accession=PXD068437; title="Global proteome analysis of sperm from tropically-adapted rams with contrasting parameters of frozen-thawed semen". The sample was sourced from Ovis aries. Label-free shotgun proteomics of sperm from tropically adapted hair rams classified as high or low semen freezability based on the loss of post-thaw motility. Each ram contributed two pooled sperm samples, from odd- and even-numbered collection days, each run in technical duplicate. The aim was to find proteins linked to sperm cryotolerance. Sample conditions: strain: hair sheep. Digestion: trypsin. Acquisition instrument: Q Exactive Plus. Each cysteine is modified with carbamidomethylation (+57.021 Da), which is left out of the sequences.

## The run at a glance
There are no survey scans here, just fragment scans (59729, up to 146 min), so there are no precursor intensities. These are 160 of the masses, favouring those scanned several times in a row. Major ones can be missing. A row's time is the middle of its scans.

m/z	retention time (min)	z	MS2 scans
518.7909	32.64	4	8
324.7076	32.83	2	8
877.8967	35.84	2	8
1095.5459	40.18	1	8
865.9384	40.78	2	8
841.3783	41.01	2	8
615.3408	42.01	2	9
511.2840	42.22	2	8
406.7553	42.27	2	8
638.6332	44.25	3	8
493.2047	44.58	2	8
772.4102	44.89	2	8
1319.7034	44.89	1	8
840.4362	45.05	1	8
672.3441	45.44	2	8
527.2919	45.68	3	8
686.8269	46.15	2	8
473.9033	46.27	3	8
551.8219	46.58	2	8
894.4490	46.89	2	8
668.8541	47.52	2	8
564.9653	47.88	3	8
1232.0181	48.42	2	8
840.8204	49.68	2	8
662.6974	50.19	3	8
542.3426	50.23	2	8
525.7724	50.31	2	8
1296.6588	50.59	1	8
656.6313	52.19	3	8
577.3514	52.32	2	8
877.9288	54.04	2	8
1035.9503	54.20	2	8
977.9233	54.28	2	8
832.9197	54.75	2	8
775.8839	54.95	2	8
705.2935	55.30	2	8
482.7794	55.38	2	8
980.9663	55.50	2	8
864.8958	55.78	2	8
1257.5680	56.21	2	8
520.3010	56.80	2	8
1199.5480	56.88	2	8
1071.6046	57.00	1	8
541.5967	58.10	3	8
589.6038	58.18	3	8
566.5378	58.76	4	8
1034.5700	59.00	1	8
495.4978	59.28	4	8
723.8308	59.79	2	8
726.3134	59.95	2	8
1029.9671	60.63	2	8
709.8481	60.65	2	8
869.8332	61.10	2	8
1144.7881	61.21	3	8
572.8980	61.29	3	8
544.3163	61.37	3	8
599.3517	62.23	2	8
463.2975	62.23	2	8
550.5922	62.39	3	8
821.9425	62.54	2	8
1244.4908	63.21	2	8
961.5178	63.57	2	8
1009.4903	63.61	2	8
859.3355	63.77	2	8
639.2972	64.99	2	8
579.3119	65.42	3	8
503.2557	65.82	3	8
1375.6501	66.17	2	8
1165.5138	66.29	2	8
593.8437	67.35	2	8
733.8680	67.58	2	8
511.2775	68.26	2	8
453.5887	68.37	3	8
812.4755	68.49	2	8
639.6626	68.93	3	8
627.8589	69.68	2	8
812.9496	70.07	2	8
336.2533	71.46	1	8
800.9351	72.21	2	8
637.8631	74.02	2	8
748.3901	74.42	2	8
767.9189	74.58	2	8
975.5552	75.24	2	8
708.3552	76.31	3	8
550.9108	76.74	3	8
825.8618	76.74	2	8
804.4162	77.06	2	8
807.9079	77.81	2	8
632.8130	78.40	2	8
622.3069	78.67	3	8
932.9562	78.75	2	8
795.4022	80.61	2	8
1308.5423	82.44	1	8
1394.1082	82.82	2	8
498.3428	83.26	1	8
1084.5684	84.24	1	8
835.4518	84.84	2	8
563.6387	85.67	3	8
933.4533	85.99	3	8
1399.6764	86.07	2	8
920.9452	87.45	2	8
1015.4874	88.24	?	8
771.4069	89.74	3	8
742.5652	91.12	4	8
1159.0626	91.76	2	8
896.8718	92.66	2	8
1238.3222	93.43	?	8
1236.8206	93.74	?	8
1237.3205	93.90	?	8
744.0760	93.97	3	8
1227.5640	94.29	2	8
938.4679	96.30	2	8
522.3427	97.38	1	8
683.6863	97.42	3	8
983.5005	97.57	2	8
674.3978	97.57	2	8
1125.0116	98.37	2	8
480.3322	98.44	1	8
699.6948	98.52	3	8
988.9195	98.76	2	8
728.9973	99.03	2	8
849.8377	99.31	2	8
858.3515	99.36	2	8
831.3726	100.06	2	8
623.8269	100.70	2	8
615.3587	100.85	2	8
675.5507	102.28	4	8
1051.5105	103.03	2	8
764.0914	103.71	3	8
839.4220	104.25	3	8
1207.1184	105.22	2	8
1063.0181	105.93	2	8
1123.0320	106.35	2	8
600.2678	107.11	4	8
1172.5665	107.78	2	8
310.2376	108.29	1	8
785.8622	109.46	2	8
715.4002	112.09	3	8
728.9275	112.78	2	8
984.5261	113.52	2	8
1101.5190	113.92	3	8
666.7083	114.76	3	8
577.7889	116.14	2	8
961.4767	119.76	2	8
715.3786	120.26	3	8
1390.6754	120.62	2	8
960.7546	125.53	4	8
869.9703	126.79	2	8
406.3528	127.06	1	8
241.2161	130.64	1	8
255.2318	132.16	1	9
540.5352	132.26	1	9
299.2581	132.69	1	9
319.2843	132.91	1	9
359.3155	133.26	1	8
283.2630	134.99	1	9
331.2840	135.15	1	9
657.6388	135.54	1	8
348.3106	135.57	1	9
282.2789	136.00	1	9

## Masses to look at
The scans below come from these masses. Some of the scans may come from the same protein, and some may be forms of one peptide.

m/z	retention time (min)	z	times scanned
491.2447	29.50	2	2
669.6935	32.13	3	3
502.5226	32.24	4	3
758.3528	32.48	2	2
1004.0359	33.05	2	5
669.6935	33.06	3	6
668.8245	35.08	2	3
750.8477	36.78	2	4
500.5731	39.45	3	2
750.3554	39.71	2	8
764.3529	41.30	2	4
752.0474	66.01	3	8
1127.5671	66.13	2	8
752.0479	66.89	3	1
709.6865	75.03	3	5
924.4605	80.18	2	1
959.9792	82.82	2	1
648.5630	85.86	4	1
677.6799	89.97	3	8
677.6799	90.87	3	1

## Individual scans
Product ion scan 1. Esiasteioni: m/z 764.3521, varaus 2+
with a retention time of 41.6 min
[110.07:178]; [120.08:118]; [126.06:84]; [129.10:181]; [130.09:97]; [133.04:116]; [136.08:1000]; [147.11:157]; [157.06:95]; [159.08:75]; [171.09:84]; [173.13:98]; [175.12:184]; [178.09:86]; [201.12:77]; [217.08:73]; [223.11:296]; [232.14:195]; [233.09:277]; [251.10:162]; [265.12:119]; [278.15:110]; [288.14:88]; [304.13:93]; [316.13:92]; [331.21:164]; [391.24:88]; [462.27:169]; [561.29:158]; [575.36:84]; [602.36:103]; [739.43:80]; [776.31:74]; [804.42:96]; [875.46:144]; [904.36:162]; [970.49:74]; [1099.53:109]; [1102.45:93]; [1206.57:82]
Hits:
#1 YSAS(+27.99)SEANDIALMK (0.45)
#2 YSASS(+27.99)EANDIALMK (0.45)
Positional isomers that this scan does not fully resolve.
Fragment ions (best match): 147.11 y1+ +K, 278.15 y2+ +M, 391.24 y3+ +L, 462.27 y4+ +A, 575.36 y5+ +I, 804.42 y7+ +ND, 875.46 y8+ +A, 1206.57 y11+ +S(+27.99)SE, 251.10 b2+ +YS, 129.10 y1-H2O+, 130.09 y1-NH3+, 233.09 b2-H2O+, 304.13 b3-H2O+, 223.11 a2+, 159.08 SA internal, 217.08 SE internal, 136.08 Y immonium

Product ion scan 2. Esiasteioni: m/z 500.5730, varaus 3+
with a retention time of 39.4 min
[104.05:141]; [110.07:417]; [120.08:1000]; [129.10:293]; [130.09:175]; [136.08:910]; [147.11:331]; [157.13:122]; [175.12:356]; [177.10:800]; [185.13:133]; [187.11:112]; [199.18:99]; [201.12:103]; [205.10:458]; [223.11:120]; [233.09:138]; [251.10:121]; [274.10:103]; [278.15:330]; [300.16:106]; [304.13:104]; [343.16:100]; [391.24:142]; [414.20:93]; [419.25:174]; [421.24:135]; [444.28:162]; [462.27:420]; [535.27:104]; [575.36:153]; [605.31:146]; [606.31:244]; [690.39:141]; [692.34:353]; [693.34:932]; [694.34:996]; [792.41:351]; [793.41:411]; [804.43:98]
Hits:
#1 YSASSEANDIALMK (0.99)
Fragment ions: 147.11 y1+ +K, 278.15 y2+ +M, 391.24 y3+ +L, 462.27 y4+ +A, 575.36 y5+ +I, 690.39 y6+ +D, 804.43 y7+ +N, 251.10 b2+ +YS, 129.10 y1-H2O+, 130.09 y1-NH3+, 233.09 b2-H2O+, 304.13 b3-H2O+, 223.11 a2+, 300.16 DIA internal, 343.16 NDI internal, 414.20 ANDI internal, 104.05 M immonium, 136.08 Y immonium

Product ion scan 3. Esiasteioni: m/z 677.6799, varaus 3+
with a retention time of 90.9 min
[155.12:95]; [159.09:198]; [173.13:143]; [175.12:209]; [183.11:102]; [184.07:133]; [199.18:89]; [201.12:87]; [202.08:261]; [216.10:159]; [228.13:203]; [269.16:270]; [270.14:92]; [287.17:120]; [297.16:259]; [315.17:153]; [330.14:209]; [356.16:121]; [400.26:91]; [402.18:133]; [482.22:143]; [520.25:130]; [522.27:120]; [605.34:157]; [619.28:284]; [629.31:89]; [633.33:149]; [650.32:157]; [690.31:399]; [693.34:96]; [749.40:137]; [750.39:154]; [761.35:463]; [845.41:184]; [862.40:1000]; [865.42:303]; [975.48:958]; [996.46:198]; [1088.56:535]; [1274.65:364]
Hits:
#1 GGSLLNSQWLLTAAHCFR (0.99)
Fragment ions: 175.12 y1+ +R, 482.22 y3+ +CF, 619.28 y4+ +H, 690.31 y5+ +A, 761.35 y6+ +A, 862.40 y7+ +T, 975.48 y8+ +L, 1088.56 y9+ +L, 1274.65 y10+ +W, 202.08 b3+ +GGS, 315.17 b4+ +L, 629.31 y10-NH3++, 693.34 y11-NH3++, 184.07 b3-H2O+, 297.16 b4-H2O+, 287.17 a4+, 173.13 SL-CO internal, 183.11 SL-H2O internal, 201.12 SL internal, 216.10 SQ internal, 228.13 LN internal, 330.14 NSQ internal, 402.18 SQW internal, 159.09 W immonium

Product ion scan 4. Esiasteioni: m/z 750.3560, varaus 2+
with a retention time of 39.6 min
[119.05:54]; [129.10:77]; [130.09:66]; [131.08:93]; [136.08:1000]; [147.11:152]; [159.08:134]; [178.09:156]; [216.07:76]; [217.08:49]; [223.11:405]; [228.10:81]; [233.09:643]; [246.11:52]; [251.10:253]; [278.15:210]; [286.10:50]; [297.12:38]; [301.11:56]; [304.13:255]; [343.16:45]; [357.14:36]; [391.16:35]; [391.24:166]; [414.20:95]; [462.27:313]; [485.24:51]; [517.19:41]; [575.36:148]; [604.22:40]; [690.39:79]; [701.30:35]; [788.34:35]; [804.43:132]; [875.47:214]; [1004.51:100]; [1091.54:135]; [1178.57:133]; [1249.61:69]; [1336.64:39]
The same neutral mass as scan 2, at another charge and at about the same time. Shared peaks include that scan's b2+, y1+, y2+, y3+, y4+, y5+, y6+ and y7+.
Hits:
#1 YSASSEANDIALMK (0.99)
Fragment ions: 147.11 y1+ +K, 278.15 y2+ +M, 391.24 y3+ +L, 462.27 y4+ +A, 575.36 y5+ +I, 690.39 y6+ +D, 804.43 y7+ +N, 875.47 y8+ +A, 1004.51 y9+ +E, 1091.54 y10+ +S, 1178.57 y11+ +S, 1249.61 y12+ +A, 1336.64 y13+ +S, 251.10 b2+ +YS, 129.10 y1-H2O+, 130.09 y1-NH3+, 233.09 b2-H2O+, 304.13 b3-H2O+, 391.16 b4-H2O+, 223.11 a2+, 131.08 SA-CO internal, 159.08 SA internal, 217.08 SE internal, 228.10 SAS-H2O internal, 246.11 SAS internal, 301.11 AND internal, 343.16 NDI internal, 414.20 ANDI internal, 136.08 Y immonium

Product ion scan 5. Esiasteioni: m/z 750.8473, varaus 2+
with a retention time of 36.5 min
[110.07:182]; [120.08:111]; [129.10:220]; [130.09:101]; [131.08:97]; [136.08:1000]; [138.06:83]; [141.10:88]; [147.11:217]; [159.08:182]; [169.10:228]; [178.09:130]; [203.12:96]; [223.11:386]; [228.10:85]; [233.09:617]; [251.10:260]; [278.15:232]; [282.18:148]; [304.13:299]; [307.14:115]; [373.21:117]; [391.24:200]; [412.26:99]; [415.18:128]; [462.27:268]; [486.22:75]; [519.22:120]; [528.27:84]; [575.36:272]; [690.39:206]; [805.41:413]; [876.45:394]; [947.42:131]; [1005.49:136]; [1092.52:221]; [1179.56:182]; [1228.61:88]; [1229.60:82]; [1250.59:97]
Compared with scan 4, this peptide measures about 0.98 Da heavier. The peaks in common include that scan's b2+, y1+, y2+, y3+, y4+, y5+ and y6+. Moved by the same mass: scan 4's y7+ to 805.41, y8+ to 876.45, y9+ to 1005.49, y10+ to 1092.52, y11+ to 1179.56.
Hits:
#1 YSASSEAN(+0.98)DIALMK (0.99)
Fragment ions: 147.11 y1+ +K, 278.15 y2+ +M, 391.24 y3+ +L, 462.27 y4+ +A, 575.36 y5+ +I, 690.39 y6+ +D, 805.41 y7+ +N(+0.98), 876.45 y8+ +A, 1005.49 y9+ +E, 1092.52 y10+ +S, 1179.56 y11+ +S, 1250.59 y12+ +A, 251.10 b2+ +YS, 129.10 y1-H2O+, 130.09 y1-NH3+, 233.09 b2-H2O+, 304.13 b3-H2O+, 223.11 a2+, 131.08 SA-CO internal, 159.08 SA internal, 415.18 AN(+0.98)DI internal, 136.08 Y immonium

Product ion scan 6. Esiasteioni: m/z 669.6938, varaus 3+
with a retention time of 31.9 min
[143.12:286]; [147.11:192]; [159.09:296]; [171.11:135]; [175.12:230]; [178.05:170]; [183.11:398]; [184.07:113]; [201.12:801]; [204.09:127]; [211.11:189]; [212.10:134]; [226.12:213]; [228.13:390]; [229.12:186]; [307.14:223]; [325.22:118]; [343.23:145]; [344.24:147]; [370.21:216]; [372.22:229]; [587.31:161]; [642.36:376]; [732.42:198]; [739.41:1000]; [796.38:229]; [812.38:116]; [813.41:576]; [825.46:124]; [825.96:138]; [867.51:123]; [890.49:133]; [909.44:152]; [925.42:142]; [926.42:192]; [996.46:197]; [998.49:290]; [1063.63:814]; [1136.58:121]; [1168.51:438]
Hits:
#1 EVEWGTNKPVKPPLQER (0.99)
Fragment ions: 175.12 y1+ +R, 642.36 y5+, 739.41 y6+ +P, 370.21 y6++, 867.51 y7+ +K, 1063.63 y9+ +PV, 732.42 y13++, 825.46 y14++ +W, 229.12 b2+ +EV, 211.11 b2-H2O+, 201.12 a2+, 325.22 KPV internal, 159.09 W immonium, 825.96 y14++ isotope

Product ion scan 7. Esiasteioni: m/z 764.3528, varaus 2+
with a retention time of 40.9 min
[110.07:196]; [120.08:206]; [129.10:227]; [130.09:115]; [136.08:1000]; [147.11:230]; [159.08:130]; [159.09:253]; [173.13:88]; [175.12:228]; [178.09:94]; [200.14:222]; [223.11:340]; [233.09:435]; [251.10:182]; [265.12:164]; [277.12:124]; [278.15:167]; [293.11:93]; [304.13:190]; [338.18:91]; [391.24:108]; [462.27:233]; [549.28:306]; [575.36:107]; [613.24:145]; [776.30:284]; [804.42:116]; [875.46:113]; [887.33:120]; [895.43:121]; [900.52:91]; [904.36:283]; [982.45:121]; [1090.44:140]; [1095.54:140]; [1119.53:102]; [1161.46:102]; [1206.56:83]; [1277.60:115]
Relative to scan 4, the neutral mass is about 27.99 Da heavier. The peaks in common include that scan's b2+, y1+, y2+, y3+, y4+, y5+, y7+ and y8+. Shifted by that mass: scan 4's y10+ to 1119.53, y11+ to 1206.56, y12+ to 1277.60.
Hits:
#1 YSASS(+27.99)EANDIALMK (0.85)
Fragment ions: 147.11 y1+ +K, 278.15 y2+ +M, 391.24 y3+ +L, 462.27 y4+ +A, 575.36 y5+ +I, 804.42 y7+ +ND, 875.46 y8+ +A, 1119.53 y10+ +S(+27.99)E, 1206.56 y11+ +S, 1277.60 y12+ +A, 251.10 b2+ +YS, 129.10 y1-H2O+, 130.09 y1-NH3+, 233.09 b2-H2O+, 304.13 b3-H2O+, 223.11 a2+, 159.08 SA internal, 136.08 Y immonium

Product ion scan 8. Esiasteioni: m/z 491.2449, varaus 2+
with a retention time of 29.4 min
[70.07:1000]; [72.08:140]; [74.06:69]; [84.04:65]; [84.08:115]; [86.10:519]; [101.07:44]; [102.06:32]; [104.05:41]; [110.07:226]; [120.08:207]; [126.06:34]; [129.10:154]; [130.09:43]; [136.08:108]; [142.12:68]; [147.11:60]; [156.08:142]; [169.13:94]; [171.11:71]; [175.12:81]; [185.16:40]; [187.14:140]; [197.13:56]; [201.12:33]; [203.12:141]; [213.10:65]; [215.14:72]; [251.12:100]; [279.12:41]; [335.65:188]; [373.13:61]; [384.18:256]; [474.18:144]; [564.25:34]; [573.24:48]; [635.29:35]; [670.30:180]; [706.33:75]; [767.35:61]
Hits:
#1 ITPPVTCGH (0.99)
Fragment ions: 156.08 y1+ +H, 213.10 y2+ +G, 373.13 y3+ +C, 474.18 y4+ +T, 573.24 y5+ +V, 670.30 y6+ +P, 335.65 y6++, 767.35 y7+ +P, 384.18 y7++, 215.14 b2+ +IT, 197.13 b2-H2O+, 187.14 a2+, 201.12 VT internal, 70.07 P immonium, 72.08 V immonium, 74.06 T immonium, 86.10 L/I immonium, 110.07 H immonium

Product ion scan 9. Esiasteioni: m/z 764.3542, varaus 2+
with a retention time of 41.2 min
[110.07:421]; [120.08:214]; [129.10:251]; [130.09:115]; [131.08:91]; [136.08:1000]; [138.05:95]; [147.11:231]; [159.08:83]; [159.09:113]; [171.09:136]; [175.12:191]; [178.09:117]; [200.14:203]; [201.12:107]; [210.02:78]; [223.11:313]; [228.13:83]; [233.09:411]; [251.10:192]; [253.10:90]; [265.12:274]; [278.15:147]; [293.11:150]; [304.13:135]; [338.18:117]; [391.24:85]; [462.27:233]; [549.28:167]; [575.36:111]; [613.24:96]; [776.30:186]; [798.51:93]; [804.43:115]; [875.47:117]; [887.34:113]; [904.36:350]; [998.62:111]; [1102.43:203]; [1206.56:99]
Hits:
#1 YSASS(+27.99)EANDIALMK (0.45)
#2 YSAS(+27.99)SEANDIALMK (0.45)
Positional isomers that this scan does not fully resolve.
Fragment ions (best match): 147.11 y1+ +K, 278.15 y2+ +M, 391.24 y3+ +L, 462.27 y4+ +A, 575.36 y5+ +I, 804.43 y7+ +ND, 875.47 y8+ +A, 1206.56 y11+ +SS(+27.99)E, 251.10 b2+ +YS, 129.10 y1-H2O+, 130.09 y1-NH3+, 233.09 b2-H2O+, 304.13 b3-H2O+, 223.11 a2+, 131.08 SA-CO internal, 159.08 SA internal, 136.08 Y immonium

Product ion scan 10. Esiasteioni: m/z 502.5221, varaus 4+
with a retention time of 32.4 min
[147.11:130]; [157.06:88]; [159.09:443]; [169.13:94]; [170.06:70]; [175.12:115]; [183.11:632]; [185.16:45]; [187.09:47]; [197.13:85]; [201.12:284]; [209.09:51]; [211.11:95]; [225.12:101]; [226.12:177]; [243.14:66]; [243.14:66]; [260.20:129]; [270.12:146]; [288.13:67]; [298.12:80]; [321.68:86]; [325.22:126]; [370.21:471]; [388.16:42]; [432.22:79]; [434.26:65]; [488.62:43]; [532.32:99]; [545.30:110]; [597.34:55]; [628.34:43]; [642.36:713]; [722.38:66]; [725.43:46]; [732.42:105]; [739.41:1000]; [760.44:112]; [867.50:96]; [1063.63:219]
Same neutral mass as scan 6, in a different charge state. Recurring here: scan 6's y1+, y5+, y6+, y6++, y7+, y9+ and y13++.
Hits:
#1 EVEWGTNKPVKPPLQER (0.99)
Fragment ions: 175.12 y1+ +R, 432.22 y3+ +QE, 545.30 y4+ +L, 642.36 y5+ +P, 321.68 y5++, 739.41 y6+ +P, 370.21 y6++, 867.50 y7+ +K, 434.26 y7++, 1063.63 y9+ +PV, 532.32 y9++, 732.42 y13++, 488.62 y13+++, 722.38 y6-NH3+, 211.11 b2-H2O+, 201.12 a2+, 169.13 PV-CO internal, 197.13 PV internal, 243.14 NK internal, 325.22 KPV internal, 159.09 W immonium

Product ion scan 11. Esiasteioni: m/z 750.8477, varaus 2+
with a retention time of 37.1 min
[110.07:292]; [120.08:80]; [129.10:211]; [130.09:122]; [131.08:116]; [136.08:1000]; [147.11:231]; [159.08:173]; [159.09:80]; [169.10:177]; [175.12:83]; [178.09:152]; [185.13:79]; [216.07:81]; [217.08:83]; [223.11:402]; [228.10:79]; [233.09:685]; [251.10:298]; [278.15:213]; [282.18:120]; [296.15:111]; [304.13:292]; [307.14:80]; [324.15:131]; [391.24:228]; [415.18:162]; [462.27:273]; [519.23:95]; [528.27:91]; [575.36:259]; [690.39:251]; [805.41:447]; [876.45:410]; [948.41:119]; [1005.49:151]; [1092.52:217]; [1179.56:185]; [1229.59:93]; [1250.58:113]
The same precursor as scan 5. Recurring here: that scan's y5+, y6+, y7+, y8+, y9+, y10+, y11+ and y12+.
Hits:
#1 YSASSEAN(+0.98)DIALMK (0.99)
Fragment ions: 147.11 y1+ +K, 278.15 y2+ +M, 391.24 y3+ +L, 462.27 y4+ +A, 575.36 y5+ +I, 690.39 y6+ +D, 805.41 y7+ +N(+0.98), 876.45 y8+ +A, 1005.49 y9+ +E, 1092.52 y10+ +S, 1179.56 y11+ +S, 1250.58 y12+ +A, 251.10 b2+ +YS, 129.10 y1-H2O+, 130.09 y1-NH3+, 233.09 b2-H2O+, 304.13 b3-H2O+, 223.11 a2+, 131.08 SA-CO internal, 159.08 SA internal, 185.13 IA internal, 217.08 SE internal, 415.18 AN(+0.98)DI internal, 136.08 Y immonium

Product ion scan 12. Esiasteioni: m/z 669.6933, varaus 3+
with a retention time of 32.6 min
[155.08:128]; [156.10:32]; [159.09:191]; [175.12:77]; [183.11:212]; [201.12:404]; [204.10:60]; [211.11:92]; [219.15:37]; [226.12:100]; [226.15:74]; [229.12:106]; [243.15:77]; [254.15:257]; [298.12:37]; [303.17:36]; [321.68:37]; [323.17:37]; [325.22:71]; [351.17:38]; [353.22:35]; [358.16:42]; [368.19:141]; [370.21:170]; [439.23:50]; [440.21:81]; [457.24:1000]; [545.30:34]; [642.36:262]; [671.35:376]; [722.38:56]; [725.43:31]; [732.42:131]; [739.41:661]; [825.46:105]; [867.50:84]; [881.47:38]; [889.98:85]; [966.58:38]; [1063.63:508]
Same neutral mass as scan 10, in a different charge state and at about the same time. Shared peaks include scan 10's y4+, y5+, y5++, y6+, y6++, y7+, y9+ and y13++.
Hits:
#1 EVEWGTNKPVKPPLQER (0.99)
Fragment ions: 175.12 y1+ +R, 545.30 y4+ +LQE, 642.36 y5+ +P, 321.68 y5++, 739.41 y6+ +P, 370.21 y6++, 867.50 y7+ +K, 966.58 y8+ +V, 1063.63 y9+ +P, 732.42 y13++, 825.46 y14++ +W, 889.98 y15++ +E, 229.12 b2+ +EV, 358.16 b3+ +E, 722.38 y6-NH3+, 881.47 y15-NH3++, 211.11 b2-H2O+, 201.12 a2+, 226.15 KP internal, 243.15 NK internal, 325.22 KPV internal, 159.09 W immonium

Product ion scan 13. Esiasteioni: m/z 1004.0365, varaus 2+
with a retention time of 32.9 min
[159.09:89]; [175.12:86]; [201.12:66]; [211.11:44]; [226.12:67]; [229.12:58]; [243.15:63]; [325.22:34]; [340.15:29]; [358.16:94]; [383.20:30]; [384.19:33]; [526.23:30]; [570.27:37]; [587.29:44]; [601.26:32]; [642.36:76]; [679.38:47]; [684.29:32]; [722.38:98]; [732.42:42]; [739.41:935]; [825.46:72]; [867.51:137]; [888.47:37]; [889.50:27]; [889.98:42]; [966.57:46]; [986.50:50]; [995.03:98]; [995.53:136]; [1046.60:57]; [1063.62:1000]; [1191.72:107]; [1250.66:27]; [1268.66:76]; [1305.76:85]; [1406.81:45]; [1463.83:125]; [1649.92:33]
Same neutral mass as scan 12, in a different charge state and at about the same time. The peaks in common include scan 12's y5+, y6+, y7+, y8+, y9+, y13++, y14++ and y15++.
Hits:
#1 EVEWGTNKPVKPPLQER (0.99)
Fragment ions: 175.12 y1+ +R, 642.36 y5+, 739.41 y6+ +P, 867.51 y7+ +K, 966.57 y8+ +V, 1063.62 y9+ +P, 1191.72 y10+ +K, 1305.76 y11+ +N, 1406.81 y12+ +T, 1463.83 y13+ +G, 732.42 y13++, 1649.92 y14+ +W, 825.46 y14++, 889.98 y15++ +E, 229.12 b2+ +EV, 358.16 b3+ +E, 601.26 b5+ +WG, 1268.66 b11+, 722.38 y6-NH3+, 1046.60 y9-NH3+, 211.11 b2-H2O+, 340.15 b3-H2O+, 526.23 b4-H2O+, 684.29 b6-H2O+, 1250.66 b11-H2O+, 201.12 a2+, 995.03 precursor-H2O++, 995.53 precursor-NH3++, 243.15 NK internal, 325.22 KPV internal, 159.09 W immonium

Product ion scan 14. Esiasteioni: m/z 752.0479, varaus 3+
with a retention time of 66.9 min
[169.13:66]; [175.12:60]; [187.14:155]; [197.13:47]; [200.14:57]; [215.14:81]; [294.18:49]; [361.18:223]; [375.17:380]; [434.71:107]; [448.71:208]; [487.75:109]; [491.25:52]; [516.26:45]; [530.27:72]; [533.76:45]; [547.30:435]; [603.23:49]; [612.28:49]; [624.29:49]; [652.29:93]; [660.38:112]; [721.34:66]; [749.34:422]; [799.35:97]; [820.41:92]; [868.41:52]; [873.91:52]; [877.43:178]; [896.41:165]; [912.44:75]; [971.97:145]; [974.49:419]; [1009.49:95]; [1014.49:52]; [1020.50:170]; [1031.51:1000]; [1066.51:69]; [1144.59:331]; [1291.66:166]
Compared with scan 8, the neutral mass is about 1272.65 Da heavier. The peaks in common include scan 8's b2+. Shifted by that mass, divided by the ion's charge: that scan's y6++ to 971.97 (y17++ here), y7++ to 1020.50 (y18++ here).
Hits:
#1 ITPPVTCGHFIGPGCLPQFR (0.99)
Fragment ions: 175.12 y1+ +R, 547.30 y4+ +PQF, 660.38 y5+ +L, 820.41 y6+ +C, 877.43 y7+ +G, 974.49 y8+ +P, 487.75 y8++, 1031.51 y9+ +G, 516.26 y9++, 1144.59 y10+ +I, 1291.66 y11+ +F, 873.91 y15++, 971.97 y17++ +PV, 1020.50 y18++ +P, 215.14 b2+ +IT, 530.27 y4-NH3+, 1014.49 y9-NH3+, 197.13 b2-H2O+, 294.18 b3-H2O+, 187.14 a2+, 612.28 PPVTCG internal, 652.29 PVTCGH internal

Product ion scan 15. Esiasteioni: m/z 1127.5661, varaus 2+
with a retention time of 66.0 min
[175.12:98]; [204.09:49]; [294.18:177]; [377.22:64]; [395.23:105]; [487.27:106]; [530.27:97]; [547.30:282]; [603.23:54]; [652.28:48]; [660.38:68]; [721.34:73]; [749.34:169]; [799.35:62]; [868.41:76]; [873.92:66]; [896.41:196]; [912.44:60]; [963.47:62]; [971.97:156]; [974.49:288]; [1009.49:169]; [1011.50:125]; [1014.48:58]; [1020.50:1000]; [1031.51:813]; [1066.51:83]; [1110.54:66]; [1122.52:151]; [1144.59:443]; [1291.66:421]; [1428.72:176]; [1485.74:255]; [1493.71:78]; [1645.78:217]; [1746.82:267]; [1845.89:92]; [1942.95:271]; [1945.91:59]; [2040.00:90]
Same neutral mass as scan 14, in a different charge state. Recurring here: that scan's y5+, y8+, y9+, y10+, y11+, y15++, y17++ and y18++.
Hits:
#1 ITPPVTCGHFIGPGCLPQFR (0.99)
Fragment ions: 175.12 y1+ +R, 547.30 y4+ +PQF, 660.38 y5+ +L, 974.49 y8+ +PGC, 1031.51 y9+ +G, 1144.59 y10+ +I, 1291.66 y11+ +F, 1428.72 y12+ +H, 1485.74 y13+ +G, 1645.78 y14+ +C, 1746.82 y15+ +T, 873.92 y15++, 1845.89 y16+ +V, 1942.95 y17+ +P, 971.97 y17++, 2040.00 y18+ +P, 1020.50 y18++, 963.47 b9+, 1110.54 b10+ +F, 530.27 y4-NH3+, 1014.48 y9-NH3+, 1011.50 y18-H2O++, 294.18 b3-H2O+, 395.23 TPPV internal, 652.28 PVTCGH internal

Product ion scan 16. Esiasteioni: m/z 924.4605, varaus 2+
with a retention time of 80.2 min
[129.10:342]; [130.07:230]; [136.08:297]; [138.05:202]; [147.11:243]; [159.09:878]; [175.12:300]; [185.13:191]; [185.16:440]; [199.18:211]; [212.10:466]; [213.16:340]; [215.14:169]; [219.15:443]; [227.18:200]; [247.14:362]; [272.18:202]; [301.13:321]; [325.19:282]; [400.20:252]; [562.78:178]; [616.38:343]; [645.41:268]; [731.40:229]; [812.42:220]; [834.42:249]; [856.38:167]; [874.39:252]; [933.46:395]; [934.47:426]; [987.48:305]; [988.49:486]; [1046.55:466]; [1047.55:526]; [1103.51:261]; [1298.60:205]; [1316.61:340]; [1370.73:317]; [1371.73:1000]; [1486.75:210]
Hits:
#1 YHVCGGSLLNSQWLLT (0.85)
Fragment ions: 301.13 b2+ +YH, 400.20 b3+ +V, 874.39 b8+, 987.48 b9+ +L, 1316.61 b12+ +NSQ, 215.14 y2-H2O+, 834.42 y15-NH3++, 856.38 b8-H2O+, 1298.60 b12-H2O+, 136.08 Y immonium, 159.09 W immonium

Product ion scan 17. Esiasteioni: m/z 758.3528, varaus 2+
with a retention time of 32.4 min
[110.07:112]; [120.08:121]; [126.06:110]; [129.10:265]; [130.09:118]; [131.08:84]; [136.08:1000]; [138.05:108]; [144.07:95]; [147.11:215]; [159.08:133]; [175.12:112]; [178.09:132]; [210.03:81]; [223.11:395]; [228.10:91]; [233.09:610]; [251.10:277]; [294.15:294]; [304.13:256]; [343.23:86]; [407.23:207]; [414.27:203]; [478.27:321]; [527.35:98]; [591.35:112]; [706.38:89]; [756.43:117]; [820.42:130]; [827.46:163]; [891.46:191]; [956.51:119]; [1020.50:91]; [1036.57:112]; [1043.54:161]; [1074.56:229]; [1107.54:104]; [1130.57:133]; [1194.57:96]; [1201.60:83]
Against scan 4, the neutral mass is about 15.99 Da heavier. The peaks in common include that scan's b2+ and y1+. Moved by the same mass: that scan's y2+ to 294.15, y3+ to 407.23, y4+ to 478.27, y5+ to 591.35, y6+ to 706.38.
Hits:
#1 YSASSEANDIALM(+15.99)K (0.99)
Fragment ions: 147.11 y1+ +K, 294.15 y2+ +M(+15.99), 407.23 y3+ +L, 478.27 y4+ +A, 591.35 y5+ +I, 706.38 y6+ +D, 820.42 y7+ +N, 891.46 y8+ +A, 1020.50 y9+ +E, 1107.54 y10+ +S, 1194.57 y11+ +S, 251.10 b2+ +YS, 129.10 y1-H2O+, 130.09 y1-NH3+, 343.23 y3-CH4SO+, 414.27 y4-CH4SO+, 527.35 y5-CH4SO+, 756.43 y7-CH4SO+, 827.46 y8-CH4SO+, 956.51 y9-CH4SO+, 1043.54 y10-CH4SO+, 1130.57 y11-CH4SO+, 1201.60 y12-CH4SO+, 233.09 b2-H2O+, 304.13 b3-H2O+, 223.11 a2+, 131.08 SA-CO internal, 159.08 SA internal, 136.08 Y immonium

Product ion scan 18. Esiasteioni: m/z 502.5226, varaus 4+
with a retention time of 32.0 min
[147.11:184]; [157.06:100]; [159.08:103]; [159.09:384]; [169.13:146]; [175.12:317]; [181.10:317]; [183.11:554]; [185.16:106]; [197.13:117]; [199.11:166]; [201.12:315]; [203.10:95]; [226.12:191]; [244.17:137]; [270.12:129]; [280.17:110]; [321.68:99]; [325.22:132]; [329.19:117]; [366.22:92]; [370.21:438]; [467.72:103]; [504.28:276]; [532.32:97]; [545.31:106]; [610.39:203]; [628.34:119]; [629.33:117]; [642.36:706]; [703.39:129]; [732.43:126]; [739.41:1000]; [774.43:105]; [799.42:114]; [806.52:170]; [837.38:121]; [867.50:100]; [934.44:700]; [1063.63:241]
Same neutral mass as scan 6, in a different charge state and at about the same time. Recurring here: scan 6's y1+, y5+, y6+, y6++, y7+, y9+ and y13++.
Hits:
#1 EVEWGTNKPVKPPLQER (0.90)
Fragment ions: 175.12 y1+ +R, 545.31 y4+ +LQE, 642.36 y5+ +P, 321.68 y5++, 739.41 y6+ +P, 370.21 y6++, 867.50 y7+ +K, 1063.63 y9+ +PV, 532.32 y9++, 732.43 y13++, 201.12 a2+, 159.08 GT internal, 169.13 PV-CO internal, 197.13 PV internal, 325.22 KPV internal, 159.09 W immonium

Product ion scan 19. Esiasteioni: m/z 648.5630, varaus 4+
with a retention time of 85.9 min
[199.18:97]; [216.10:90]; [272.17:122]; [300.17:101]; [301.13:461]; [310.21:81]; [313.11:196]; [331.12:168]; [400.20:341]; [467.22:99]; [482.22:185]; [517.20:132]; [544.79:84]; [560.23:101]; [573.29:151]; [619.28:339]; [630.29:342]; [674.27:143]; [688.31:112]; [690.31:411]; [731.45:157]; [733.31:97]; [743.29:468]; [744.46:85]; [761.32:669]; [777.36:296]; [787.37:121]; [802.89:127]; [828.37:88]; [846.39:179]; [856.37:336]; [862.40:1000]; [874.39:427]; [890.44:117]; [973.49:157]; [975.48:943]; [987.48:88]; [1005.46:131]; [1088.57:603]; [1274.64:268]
Compared with scan 3, the neutral mass is about 560.21 Da heavier. Shared peaks include that scan's y3+, y4+, y5+, y7+, y8+, y9+ and y10+.
Hits:
#1 YHVCGGSLLN(+0.98)SQWLLTAAHCFR (0.80)
#2 YHVCGGSLLNSQ(+0.98)WLLTAAHCFR (0.20)
Positional isomers that this scan does not fully resolve.
Fragment ions (best match): 482.22 y3+ +CFR, 619.28 y4+ +H, 690.31 y5+ +A, 862.40 y7+ +TA, 975.48 y8+ +L, 1088.57 y9+ +L, 544.79 y9++, 1274.64 y10+ +W, 802.89 y13++ +N(+0.98)SQ, 573.29 y14+++ +L, 301.13 b2+ +YH, 400.20 b3+ +V, 560.23 b4+ +C, 674.27 b6+ +GG, 874.39 b8+ +SL, 987.48 b9+ +L, 743.29 b7-H2O+, 856.37 b8-H2O+, 846.39 a8+, 216.10 SQ internal, 272.17 WL-CO internal, 300.17 WL internal, 313.11 N(+0.98)SQ-H2O internal, 331.12 N(+0.98)SQ internal, 517.20 N(+0.98)SQW internal

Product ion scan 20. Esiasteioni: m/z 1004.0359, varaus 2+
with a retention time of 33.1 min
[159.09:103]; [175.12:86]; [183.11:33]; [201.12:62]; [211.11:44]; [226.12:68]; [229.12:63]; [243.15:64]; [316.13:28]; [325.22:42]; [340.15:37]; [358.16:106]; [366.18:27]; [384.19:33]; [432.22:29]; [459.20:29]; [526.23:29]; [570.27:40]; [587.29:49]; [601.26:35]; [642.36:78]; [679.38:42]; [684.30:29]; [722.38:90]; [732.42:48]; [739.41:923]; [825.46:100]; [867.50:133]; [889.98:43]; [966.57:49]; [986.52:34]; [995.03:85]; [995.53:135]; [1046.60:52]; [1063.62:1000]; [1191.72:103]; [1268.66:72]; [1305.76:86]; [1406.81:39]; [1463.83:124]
The same neutral mass as scan 12, in a different charge state and at about the same time. The peaks in common include scan 12's y5+, y6+, y7+, y8+, y9+, y13++, y14++ and y15++.
Hits:
#1 EVEWGTNKPVKPPLQER (0.99)
Fragment ions: 175.12 y1+ +R, 432.22 y3+ +QE, 642.36 y5+ +PL, 739.41 y6+ +P, 867.50 y7+ +K, 966.57 y8+ +V, 1063.62 y9+ +P, 1191.72 y10+ +K, 1305.76 y11+ +N, 1406.81 y12+ +T, 1463.83 y13+ +G, 732.42 y13++, 825.46 y14++ +W, 889.98 y15++ +E, 229.12 b2+ +EV, 358.16 b3+ +E, 601.26 b5+ +WG, 1268.66 b11+, 722.38 y6-NH3+, 1046.60 y9-NH3+, 211.11 b2-H2O+, 340.15 b3-H2O+, 526.23 b4-H2O+, 684.30 b6-H2O+, 201.12 a2+, 995.03 precursor-H2O++, 995.53 precursor-NH3++, 243.15 NK internal, 316.13 EW internal, 325.22 KPV internal, 459.20 WGTN internal, 159.09 W immonium

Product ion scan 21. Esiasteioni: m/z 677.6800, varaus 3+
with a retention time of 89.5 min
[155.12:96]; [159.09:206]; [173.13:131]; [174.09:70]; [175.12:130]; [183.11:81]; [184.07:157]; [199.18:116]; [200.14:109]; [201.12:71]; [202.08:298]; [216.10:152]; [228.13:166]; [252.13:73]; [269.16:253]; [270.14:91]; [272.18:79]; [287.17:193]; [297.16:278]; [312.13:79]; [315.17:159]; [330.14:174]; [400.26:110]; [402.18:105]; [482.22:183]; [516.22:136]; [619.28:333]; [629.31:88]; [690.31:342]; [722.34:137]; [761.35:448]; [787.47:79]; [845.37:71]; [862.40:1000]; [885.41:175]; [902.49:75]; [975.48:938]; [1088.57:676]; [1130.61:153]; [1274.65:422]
The same precursor as scan 3. The peaks in common include that scan's y3+, y4+, y5+, y6+, y7+, y8+, y9+ and y10+.
Hits:
#1 GGSLLNSQWLLTAAHCFR (0.99)
Fragment ions: 175.12 y1+ +R, 482.22 y3+ +CF, 619.28 y4+ +H, 690.31 y5+ +A, 761.35 y6+ +A, 862.40 y7+ +T, 975.48 y8+ +L, 1088.57 y9+ +L, 1274.65 y10+ +W, 202.08 b3+ +GGS, 315.17 b4+ +L, 845.37 y7-NH3+, 629.31 y10-NH3++, 184.07 b3-H2O+, 297.16 b4-H2O+, 174.09 a3+, 287.17 a4+, 173.13 SL-CO internal, 183.11 SL-H2O internal, 200.14 LN-CO internal, 201.12 SL internal, 216.10 SQ internal, 228.13 LN internal, 312.13 NSQ-H2O internal, 330.14 NSQ internal, 402.18 SQW internal, 516.22 NSQW internal, 159.09 W immonium

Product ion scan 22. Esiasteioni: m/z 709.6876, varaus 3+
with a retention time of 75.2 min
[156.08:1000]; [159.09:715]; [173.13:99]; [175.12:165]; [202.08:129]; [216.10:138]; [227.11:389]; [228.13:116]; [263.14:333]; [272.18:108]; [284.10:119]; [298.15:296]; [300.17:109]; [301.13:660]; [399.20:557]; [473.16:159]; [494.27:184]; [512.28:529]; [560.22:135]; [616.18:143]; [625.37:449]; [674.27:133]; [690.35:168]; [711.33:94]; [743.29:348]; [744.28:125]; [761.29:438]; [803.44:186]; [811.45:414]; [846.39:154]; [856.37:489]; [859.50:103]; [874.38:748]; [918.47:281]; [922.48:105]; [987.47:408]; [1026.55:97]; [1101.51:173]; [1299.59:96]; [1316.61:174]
Compared with scan 16, this peptide measures about 279.13 Da heavier. Shared peaks include scan 16's b2+, b8+, b9+ and b12+.
Hits:
#1 YHVCGGSLLNSQWLLTAAH (0.99)
Fragment ions: 156.08 y1+ +H, 227.11 y2+ +A, 298.15 y3+ +A, 399.20 y4+ +T, 512.28 y5+ +L, 625.37 y6+ +L, 811.45 y7+ +W, 1026.55 y9+ +SQ, 301.13 b2+ +YH, 560.22 b4+ +VC, 674.27 b6+ +GG, 874.38 b8+ +SL, 987.47 b9+ +L, 1101.51 b10+ +N, 1316.61 b12+ +SQ, 494.27 y5-H2O+, 922.48 y8-NH3+, 743.29 b7-H2O+, 856.37 b8-H2O+, 1299.59 b12-NH3+, 846.39 a8+, 202.08 NS internal, 216.10 SQ internal, 228.13 LN internal, 272.18 WL-CO internal, 300.17 WL internal, 159.09 W immonium

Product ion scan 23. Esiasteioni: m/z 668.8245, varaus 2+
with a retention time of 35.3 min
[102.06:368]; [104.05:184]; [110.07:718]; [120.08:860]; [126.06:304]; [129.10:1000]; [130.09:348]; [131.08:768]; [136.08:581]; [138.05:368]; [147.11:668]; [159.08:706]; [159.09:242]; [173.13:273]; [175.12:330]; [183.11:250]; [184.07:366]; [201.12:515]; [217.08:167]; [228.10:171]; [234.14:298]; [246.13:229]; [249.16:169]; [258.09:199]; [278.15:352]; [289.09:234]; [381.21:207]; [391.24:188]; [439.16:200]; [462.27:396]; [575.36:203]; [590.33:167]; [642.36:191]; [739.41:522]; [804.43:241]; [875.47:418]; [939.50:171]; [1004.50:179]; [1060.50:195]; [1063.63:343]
Relative to scan 2, the neutral mass is about 163.06 Da lighter. Recurring here: scan 2's y1+, y2+, y3+, y4+, y5+ and y7+.
Hits:
#1 SASSEANDIALMK (0.99)
Fragment ions: 147.11 y1+ +K, 278.15 y2+ +M, 391.24 y3+ +L, 462.27 y4+ +A, 575.36 y5+ +I, 804.43 y7+ +ND, 875.47 y8+ +A, 1004.50 y9+ +E, 159.08 b2+ +SA, 129.10 y1-H2O+, 130.09 y1-NH3+, 228.10 b3-H2O+, 131.08 a2+, 102.06 E immonium, 104.05 M immonium

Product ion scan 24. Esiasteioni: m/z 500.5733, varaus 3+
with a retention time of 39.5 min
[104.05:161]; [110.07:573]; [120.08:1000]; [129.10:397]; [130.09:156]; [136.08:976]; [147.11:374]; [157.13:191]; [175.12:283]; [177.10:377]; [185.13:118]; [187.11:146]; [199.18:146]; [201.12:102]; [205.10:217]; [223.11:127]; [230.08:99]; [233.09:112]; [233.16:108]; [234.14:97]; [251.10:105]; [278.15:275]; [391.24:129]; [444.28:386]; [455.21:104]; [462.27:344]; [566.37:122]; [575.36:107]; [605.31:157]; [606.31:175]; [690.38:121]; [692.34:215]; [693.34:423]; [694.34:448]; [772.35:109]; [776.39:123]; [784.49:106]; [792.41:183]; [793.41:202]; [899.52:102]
Same neutral mass as scan 4, at another charge and at about the same time. Shared peaks include that scan's b2+, y1+, y2+, y3+, y4+, y5+ and y6+.
Hits:
#1 YSASSEANDIALMK (0.99)
Fragment ions: 147.11 y1+ +K, 278.15 y2+ +M, 391.24 y3+ +L, 462.27 y4+ +A, 575.36 y5+ +I, 690.38 y6+ +D, 251.10 b2+ +YS, 129.10 y1-H2O+, 130.09 y1-NH3+, 233.09 b2-H2O+, 223.11 a2+, 104.05 M immonium, 136.08 Y immonium

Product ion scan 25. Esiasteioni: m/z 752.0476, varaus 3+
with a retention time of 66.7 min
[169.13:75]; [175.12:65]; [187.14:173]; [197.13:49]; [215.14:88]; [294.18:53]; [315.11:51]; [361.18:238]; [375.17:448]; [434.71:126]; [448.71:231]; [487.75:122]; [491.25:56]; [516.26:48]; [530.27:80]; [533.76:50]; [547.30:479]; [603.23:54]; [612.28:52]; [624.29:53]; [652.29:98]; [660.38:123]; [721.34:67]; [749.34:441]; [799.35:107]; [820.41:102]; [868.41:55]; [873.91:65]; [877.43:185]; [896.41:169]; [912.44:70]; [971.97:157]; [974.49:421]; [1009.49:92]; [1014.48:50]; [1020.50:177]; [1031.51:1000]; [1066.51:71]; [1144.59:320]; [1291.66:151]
Same precursor as scan 14 and at about the same time. Shared peaks include scan 14's y8++, y9+, y9++, y10+, y11+, y15++, y17++ and y18++.
Hits:
#1 ITPPVTCGHFIGPGCLPQFR (0.99)
Fragment ions: 175.12 y1+ +R, 547.30 y4+ +PQF, 660.38 y5+ +L, 820.41 y6+ +C, 877.43 y7+ +G, 974.49 y8+ +P, 487.75 y8++, 1031.51 y9+ +G, 516.26 y9++, 1144.59 y10+ +I, 1291.66 y11+ +F, 873.91 y15++, 971.97 y17++ +PV, 1020.50 y18++ +P, 215.14 b2+ +IT, 530.27 y4-NH3+, 1014.48 y9-NH3+, 197.13 b2-H2O+, 294.18 b3-H2O+, 187.14 a2+, 315.11 PGC internal, 612.28 PPVTCG internal, 652.29 PVTCGH internal

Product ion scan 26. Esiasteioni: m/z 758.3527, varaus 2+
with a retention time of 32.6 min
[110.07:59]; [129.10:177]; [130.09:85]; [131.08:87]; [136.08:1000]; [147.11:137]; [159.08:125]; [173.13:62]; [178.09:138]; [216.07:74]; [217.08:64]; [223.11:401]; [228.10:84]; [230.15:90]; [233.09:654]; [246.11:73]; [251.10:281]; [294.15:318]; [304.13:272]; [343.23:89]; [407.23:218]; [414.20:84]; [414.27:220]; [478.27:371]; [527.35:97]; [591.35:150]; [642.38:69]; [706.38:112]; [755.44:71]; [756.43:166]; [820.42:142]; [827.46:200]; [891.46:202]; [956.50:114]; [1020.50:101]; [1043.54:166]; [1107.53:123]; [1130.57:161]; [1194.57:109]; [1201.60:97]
The same precursor as scan 17 and at about the same time. Recurring here: scan 17's y4+, y5+, y6+, y7+, y8+, y9+, y10+ and y11+.
Hits:
#1 YSASSEANDIALM(+15.99)K (0.99)
Fragment ions: 147.11 y1+ +K, 294.15 y2+ +M(+15.99), 407.23 y3+ +L, 478.27 y4+ +A, 591.35 y5+ +I, 706.38 y6+ +D, 820.42 y7+ +N, 891.46 y8+ +A, 1020.50 y9+ +E, 1107.53 y10+ +S, 1194.57 y11+ +S, 251.10 b2+ +YS, 129.10 y1-H2O+, 130.09 y1-NH3+, 230.15 y2-CH4SO+, 343.23 y3-CH4SO+, 414.27 y4-CH4SO+, 527.35 y5-CH4SO+, 642.38 y6-CH4SO+, 756.43 y7-CH4SO+, 827.46 y8-CH4SO+, 956.50 y9-CH4SO+, 1043.54 y10-CH4SO+, 1130.57 y11-CH4SO+, 1201.60 y12-CH4SO+, 233.09 b2-H2O+, 304.13 b3-H2O+, 223.11 a2+, 131.08 SA-CO internal, 159.08 SA internal, 217.08 SE internal, 228.10 SAS-H2O internal, 246.11 SAS internal, 414.20 ANDI internal, 136.08 Y immonium

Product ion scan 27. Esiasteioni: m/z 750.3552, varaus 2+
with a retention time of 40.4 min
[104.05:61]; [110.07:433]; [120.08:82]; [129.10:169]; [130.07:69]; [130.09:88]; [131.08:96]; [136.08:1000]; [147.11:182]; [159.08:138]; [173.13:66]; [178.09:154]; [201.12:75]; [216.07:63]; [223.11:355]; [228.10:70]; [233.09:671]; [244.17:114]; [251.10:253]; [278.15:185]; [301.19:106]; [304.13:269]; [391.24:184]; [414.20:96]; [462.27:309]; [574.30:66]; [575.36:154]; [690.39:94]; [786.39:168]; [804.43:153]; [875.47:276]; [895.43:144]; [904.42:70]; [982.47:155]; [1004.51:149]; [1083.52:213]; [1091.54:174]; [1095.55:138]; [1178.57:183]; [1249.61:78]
The same neutral mass as scan 2, in a different charge state. The peaks in common include scan 2's b2+, y1+, y2+, y3+, y4+, y5+, y6+ and y7+.
Hits:
#1 YSASSEANDIALMK (0.99)
Fragment ions: 147.11 y1+ +K, 278.15 y2+ +M, 391.24 y3+ +L, 462.27 y4+ +A, 575.36 y5+ +I, 690.39 y6+ +D, 804.43 y7+ +N, 875.47 y8+ +A, 1004.51 y9+ +E, 1091.54 y10+ +S, 1178.57 y11+ +S, 1249.61 y12+ +A, 251.10 b2+ +YS, 129.10 y1-H2O+, 130.09 y1-NH3+, 233.09 b2-H2O+, 304.13 b3-H2O+, 223.11 a2+, 131.08 SA-CO internal, 159.08 SA internal, 414.20 ANDI internal, 104.05 M immonium, 136.08 Y immonium

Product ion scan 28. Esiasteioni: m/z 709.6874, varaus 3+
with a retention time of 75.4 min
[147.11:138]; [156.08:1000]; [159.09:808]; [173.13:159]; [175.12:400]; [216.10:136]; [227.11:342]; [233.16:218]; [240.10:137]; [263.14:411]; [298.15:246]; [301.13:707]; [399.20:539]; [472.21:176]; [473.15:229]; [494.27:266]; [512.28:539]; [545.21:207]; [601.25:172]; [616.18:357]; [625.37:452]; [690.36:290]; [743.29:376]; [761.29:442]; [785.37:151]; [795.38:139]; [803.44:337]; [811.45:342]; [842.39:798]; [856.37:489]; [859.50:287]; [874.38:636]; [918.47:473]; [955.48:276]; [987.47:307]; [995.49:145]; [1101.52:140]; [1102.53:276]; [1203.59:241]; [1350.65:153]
Same precursor as scan 22 and at about the same time. The peaks in common include scan 22's b10+, y1+, y2+, y3+, y4+, y5+, y6+ and y7+.
Hits:
#1 YHVCGGSLLNSQWLLTAAH (0.99)
Fragment ions: 156.08 y1+ +H, 227.11 y2+ +A, 298.15 y3+ +A, 399.20 y4+ +T, 512.28 y5+ +L, 625.37 y6+ +L, 811.45 y7+ +W, 301.13 b2+ +YH, 761.29 b7+, 874.38 b8+ +L, 987.47 b9+ +L, 1101.52 b10+ +N, 494.27 y5-H2O+, 743.29 b7-H2O+, 856.37 b8-H2O+, 216.10 SQ internal, 159.09 W immonium

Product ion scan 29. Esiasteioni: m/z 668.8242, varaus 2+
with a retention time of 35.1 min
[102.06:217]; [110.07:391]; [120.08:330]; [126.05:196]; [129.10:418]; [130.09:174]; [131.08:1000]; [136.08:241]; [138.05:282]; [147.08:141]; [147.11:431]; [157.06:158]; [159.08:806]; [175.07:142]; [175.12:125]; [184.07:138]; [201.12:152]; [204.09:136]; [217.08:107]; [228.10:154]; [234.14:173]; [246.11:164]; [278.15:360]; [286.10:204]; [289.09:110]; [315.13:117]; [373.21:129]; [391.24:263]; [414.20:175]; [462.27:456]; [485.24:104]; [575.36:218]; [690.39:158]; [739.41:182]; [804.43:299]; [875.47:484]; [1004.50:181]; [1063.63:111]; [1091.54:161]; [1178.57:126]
Same precursor as scan 23 and at about the same time. Shared peaks include that scan's y1+, y2+, y3+, y4+, y5+, y7+, y8+ and y9+.
Hits:
#1 SASSEANDIALMK (0.99)
Fragment ions: 147.11 y1+ +K, 278.15 y2+ +M, 391.24 y3+ +L, 462.27 y4+ +A, 575.36 y5+ +I, 690.39 y6+ +D, 804.43 y7+ +N, 875.47 y8+ +A, 1004.50 y9+ +E, 1091.54 y10+ +S, 1178.57 y11+ +S, 159.08 b2+ +SA, 246.11 b3+ +S, 129.10 y1-H2O+, 130.09 y1-NH3+, 228.10 b3-H2O+, 315.13 b4-H2O+, 131.08 a2+, 147.08 SS-CO internal, 157.06 SS-H2O internal, 175.07 SS internal, 217.08 SE internal, 414.20 ANDI internal, 102.06 E immonium

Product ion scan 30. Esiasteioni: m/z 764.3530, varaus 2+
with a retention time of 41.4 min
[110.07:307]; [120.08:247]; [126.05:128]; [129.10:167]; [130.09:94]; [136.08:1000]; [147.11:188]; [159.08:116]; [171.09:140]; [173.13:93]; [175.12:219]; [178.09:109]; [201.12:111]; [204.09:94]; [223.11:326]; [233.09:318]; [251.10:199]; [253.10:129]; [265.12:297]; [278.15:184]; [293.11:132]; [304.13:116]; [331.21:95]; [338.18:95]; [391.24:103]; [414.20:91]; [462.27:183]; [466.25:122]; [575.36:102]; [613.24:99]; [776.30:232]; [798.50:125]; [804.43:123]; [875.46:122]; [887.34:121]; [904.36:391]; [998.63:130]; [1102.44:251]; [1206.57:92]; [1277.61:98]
Hits:
#1 YSAS(+27.99)SEANDIALMK (0.45)
#2 YSASS(+27.99)EANDIALMK (0.45)
Positional isomers that this scan does not fully resolve.
Fragment ions (best match): 147.11 y1+ +K, 278.15 y2+ +M, 391.24 y3+ +L, 462.27 y4+ +A, 575.36 y5+ +I, 804.43 y7+ +ND, 875.46 y8+ +A, 1206.57 y11+ +S(+27.99)SE, 1277.61 y12+ +A, 251.10 b2+ +YS, 129.10 y1-H2O+, 130.09 y1-NH3+, 233.09 b2-H2O+, 304.13 b3-H2O+, 223.11 a2+, 159.08 SA internal, 414.20 ANDI internal, 136.08 Y immonium

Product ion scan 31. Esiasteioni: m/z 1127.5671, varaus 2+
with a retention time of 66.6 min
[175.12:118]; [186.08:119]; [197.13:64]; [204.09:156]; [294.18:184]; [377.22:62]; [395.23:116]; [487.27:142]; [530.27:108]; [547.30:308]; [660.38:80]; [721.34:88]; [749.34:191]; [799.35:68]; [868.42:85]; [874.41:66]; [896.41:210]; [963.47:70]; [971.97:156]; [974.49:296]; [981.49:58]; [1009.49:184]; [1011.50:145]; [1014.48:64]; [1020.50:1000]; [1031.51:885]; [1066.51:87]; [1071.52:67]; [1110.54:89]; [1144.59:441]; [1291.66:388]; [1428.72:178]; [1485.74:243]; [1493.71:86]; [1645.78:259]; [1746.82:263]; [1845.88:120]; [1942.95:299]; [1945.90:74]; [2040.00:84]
The same neutral mass as scan 25, at another charge and at about the same time. The peaks in common include scan 25's y4+, y5+, y8+, y9+, y10+, y11+, y17++ and y18++.
Hits:
#1 ITPPVTCGHFIGPGCLPQFR (0.99)
Fragment ions: 175.12 y1+ +R, 547.30 y4+ +PQF, 660.38 y5+ +L, 974.49 y8+ +PGC, 1031.51 y9+ +G, 1144.59 y10+ +I, 1291.66 y11+ +F, 1428.72 y12+ +H, 1485.74 y13+ +G, 1645.78 y14+ +C, 1746.82 y15+ +T, 1845.88 y16+ +V, 1942.95 y17+ +P, 971.97 y17++, 2040.00 y18+ +P, 1020.50 y18++, 963.47 b9+, 1110.54 b10+ +F, 530.27 y4-NH3+, 1014.48 y9-NH3+, 1011.50 y18-H2O++, 197.13 b2-H2O+, 294.18 b3-H2O+, 395.23 TPPV internal

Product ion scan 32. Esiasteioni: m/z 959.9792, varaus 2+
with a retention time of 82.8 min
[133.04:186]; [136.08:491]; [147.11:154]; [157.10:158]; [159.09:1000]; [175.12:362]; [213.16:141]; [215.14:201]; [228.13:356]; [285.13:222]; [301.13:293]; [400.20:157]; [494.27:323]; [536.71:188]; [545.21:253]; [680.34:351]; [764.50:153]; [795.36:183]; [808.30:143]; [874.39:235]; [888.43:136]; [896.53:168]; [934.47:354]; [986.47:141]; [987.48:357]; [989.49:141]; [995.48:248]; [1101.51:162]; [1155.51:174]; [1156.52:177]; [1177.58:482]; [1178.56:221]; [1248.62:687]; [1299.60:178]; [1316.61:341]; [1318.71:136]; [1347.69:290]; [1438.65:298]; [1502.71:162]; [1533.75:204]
Relative to scan 16, the neutral mass is about 71.04 Da heavier. Recurring here: that scan's b2+, b3+, b8+, b9+ and b12+.
Hits:
#1 YHVCGGSLLNSQWLLTA (0.85)
Fragment ions: 301.13 b2+ +YH, 400.20 b3+ +V, 874.39 b8+, 987.48 b9+ +L, 1101.51 b10+ +N, 1316.61 b12+ +SQ, 1502.71 b13+ +W, 1299.60 b12-NH3+, 133.04 C(cam) immonium, 136.08 Y immonium, 159.09 W immonium

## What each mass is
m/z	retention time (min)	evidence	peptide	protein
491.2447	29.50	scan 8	ITPPVTCGH	ACR
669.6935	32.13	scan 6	EVEWGTNKPVKPPLQER	ACR
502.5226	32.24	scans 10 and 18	EVEWGTNKPVKPPLQER	ACR
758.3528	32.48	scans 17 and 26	YSASSEANDIALM(+15.99)K	ACR
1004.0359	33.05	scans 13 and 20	EVEWGTNKPVKPPLQER	ACR
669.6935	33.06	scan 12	EVEWGTNKPVKPPLQER	ACR
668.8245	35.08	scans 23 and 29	SASSEANDIALMK	ACR
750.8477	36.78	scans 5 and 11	YSASSEAN(+0.98)DIALMK	ACR
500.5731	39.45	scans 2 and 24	YSASSEANDIALMK	ACR
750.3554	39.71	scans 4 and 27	YSASSEANDIALMK	ACR
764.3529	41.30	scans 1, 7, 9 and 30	YSASS(+27.99)EANDIALMK	ACR
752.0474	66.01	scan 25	ITPPVTCGHFIGPGCLPQFR	ACR
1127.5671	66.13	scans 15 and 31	ITPPVTCGHFIGPGCLPQFR	ACR
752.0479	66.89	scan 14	ITPPVTCGHFIGPGCLPQFR	ACR
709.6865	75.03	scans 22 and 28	YHVCGGSLLNSQWLLTAAH	ACR
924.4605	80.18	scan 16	YHVCGGSLLNSQWLLT	ACR
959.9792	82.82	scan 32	YHVCGGSLLNSQWLLTA	ACR
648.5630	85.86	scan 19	YHVCGGSLLN(+0.98)SQWLLTAAHCFR (site uncertain)	ACR
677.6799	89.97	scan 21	GGSLLNSQWLLTAAHCFR	ACR
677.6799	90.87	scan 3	GGSLLNSQWLLTAAHCFR	ACR

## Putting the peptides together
- Scans 1, 2, 3, 4, 5, 6, 7, 8, 9, 10, 11, 12, 13, 14, 15, 16, 17, 18, 19, 20, 21, 22, 23, 24, 25, 26, 27, 28, 29, 30, 31 and 32: 10 peptides of Acrosin (ACR, Q9GL10). These scans cover residues 68-89, 105-121 and 132-165 of its 329 residues.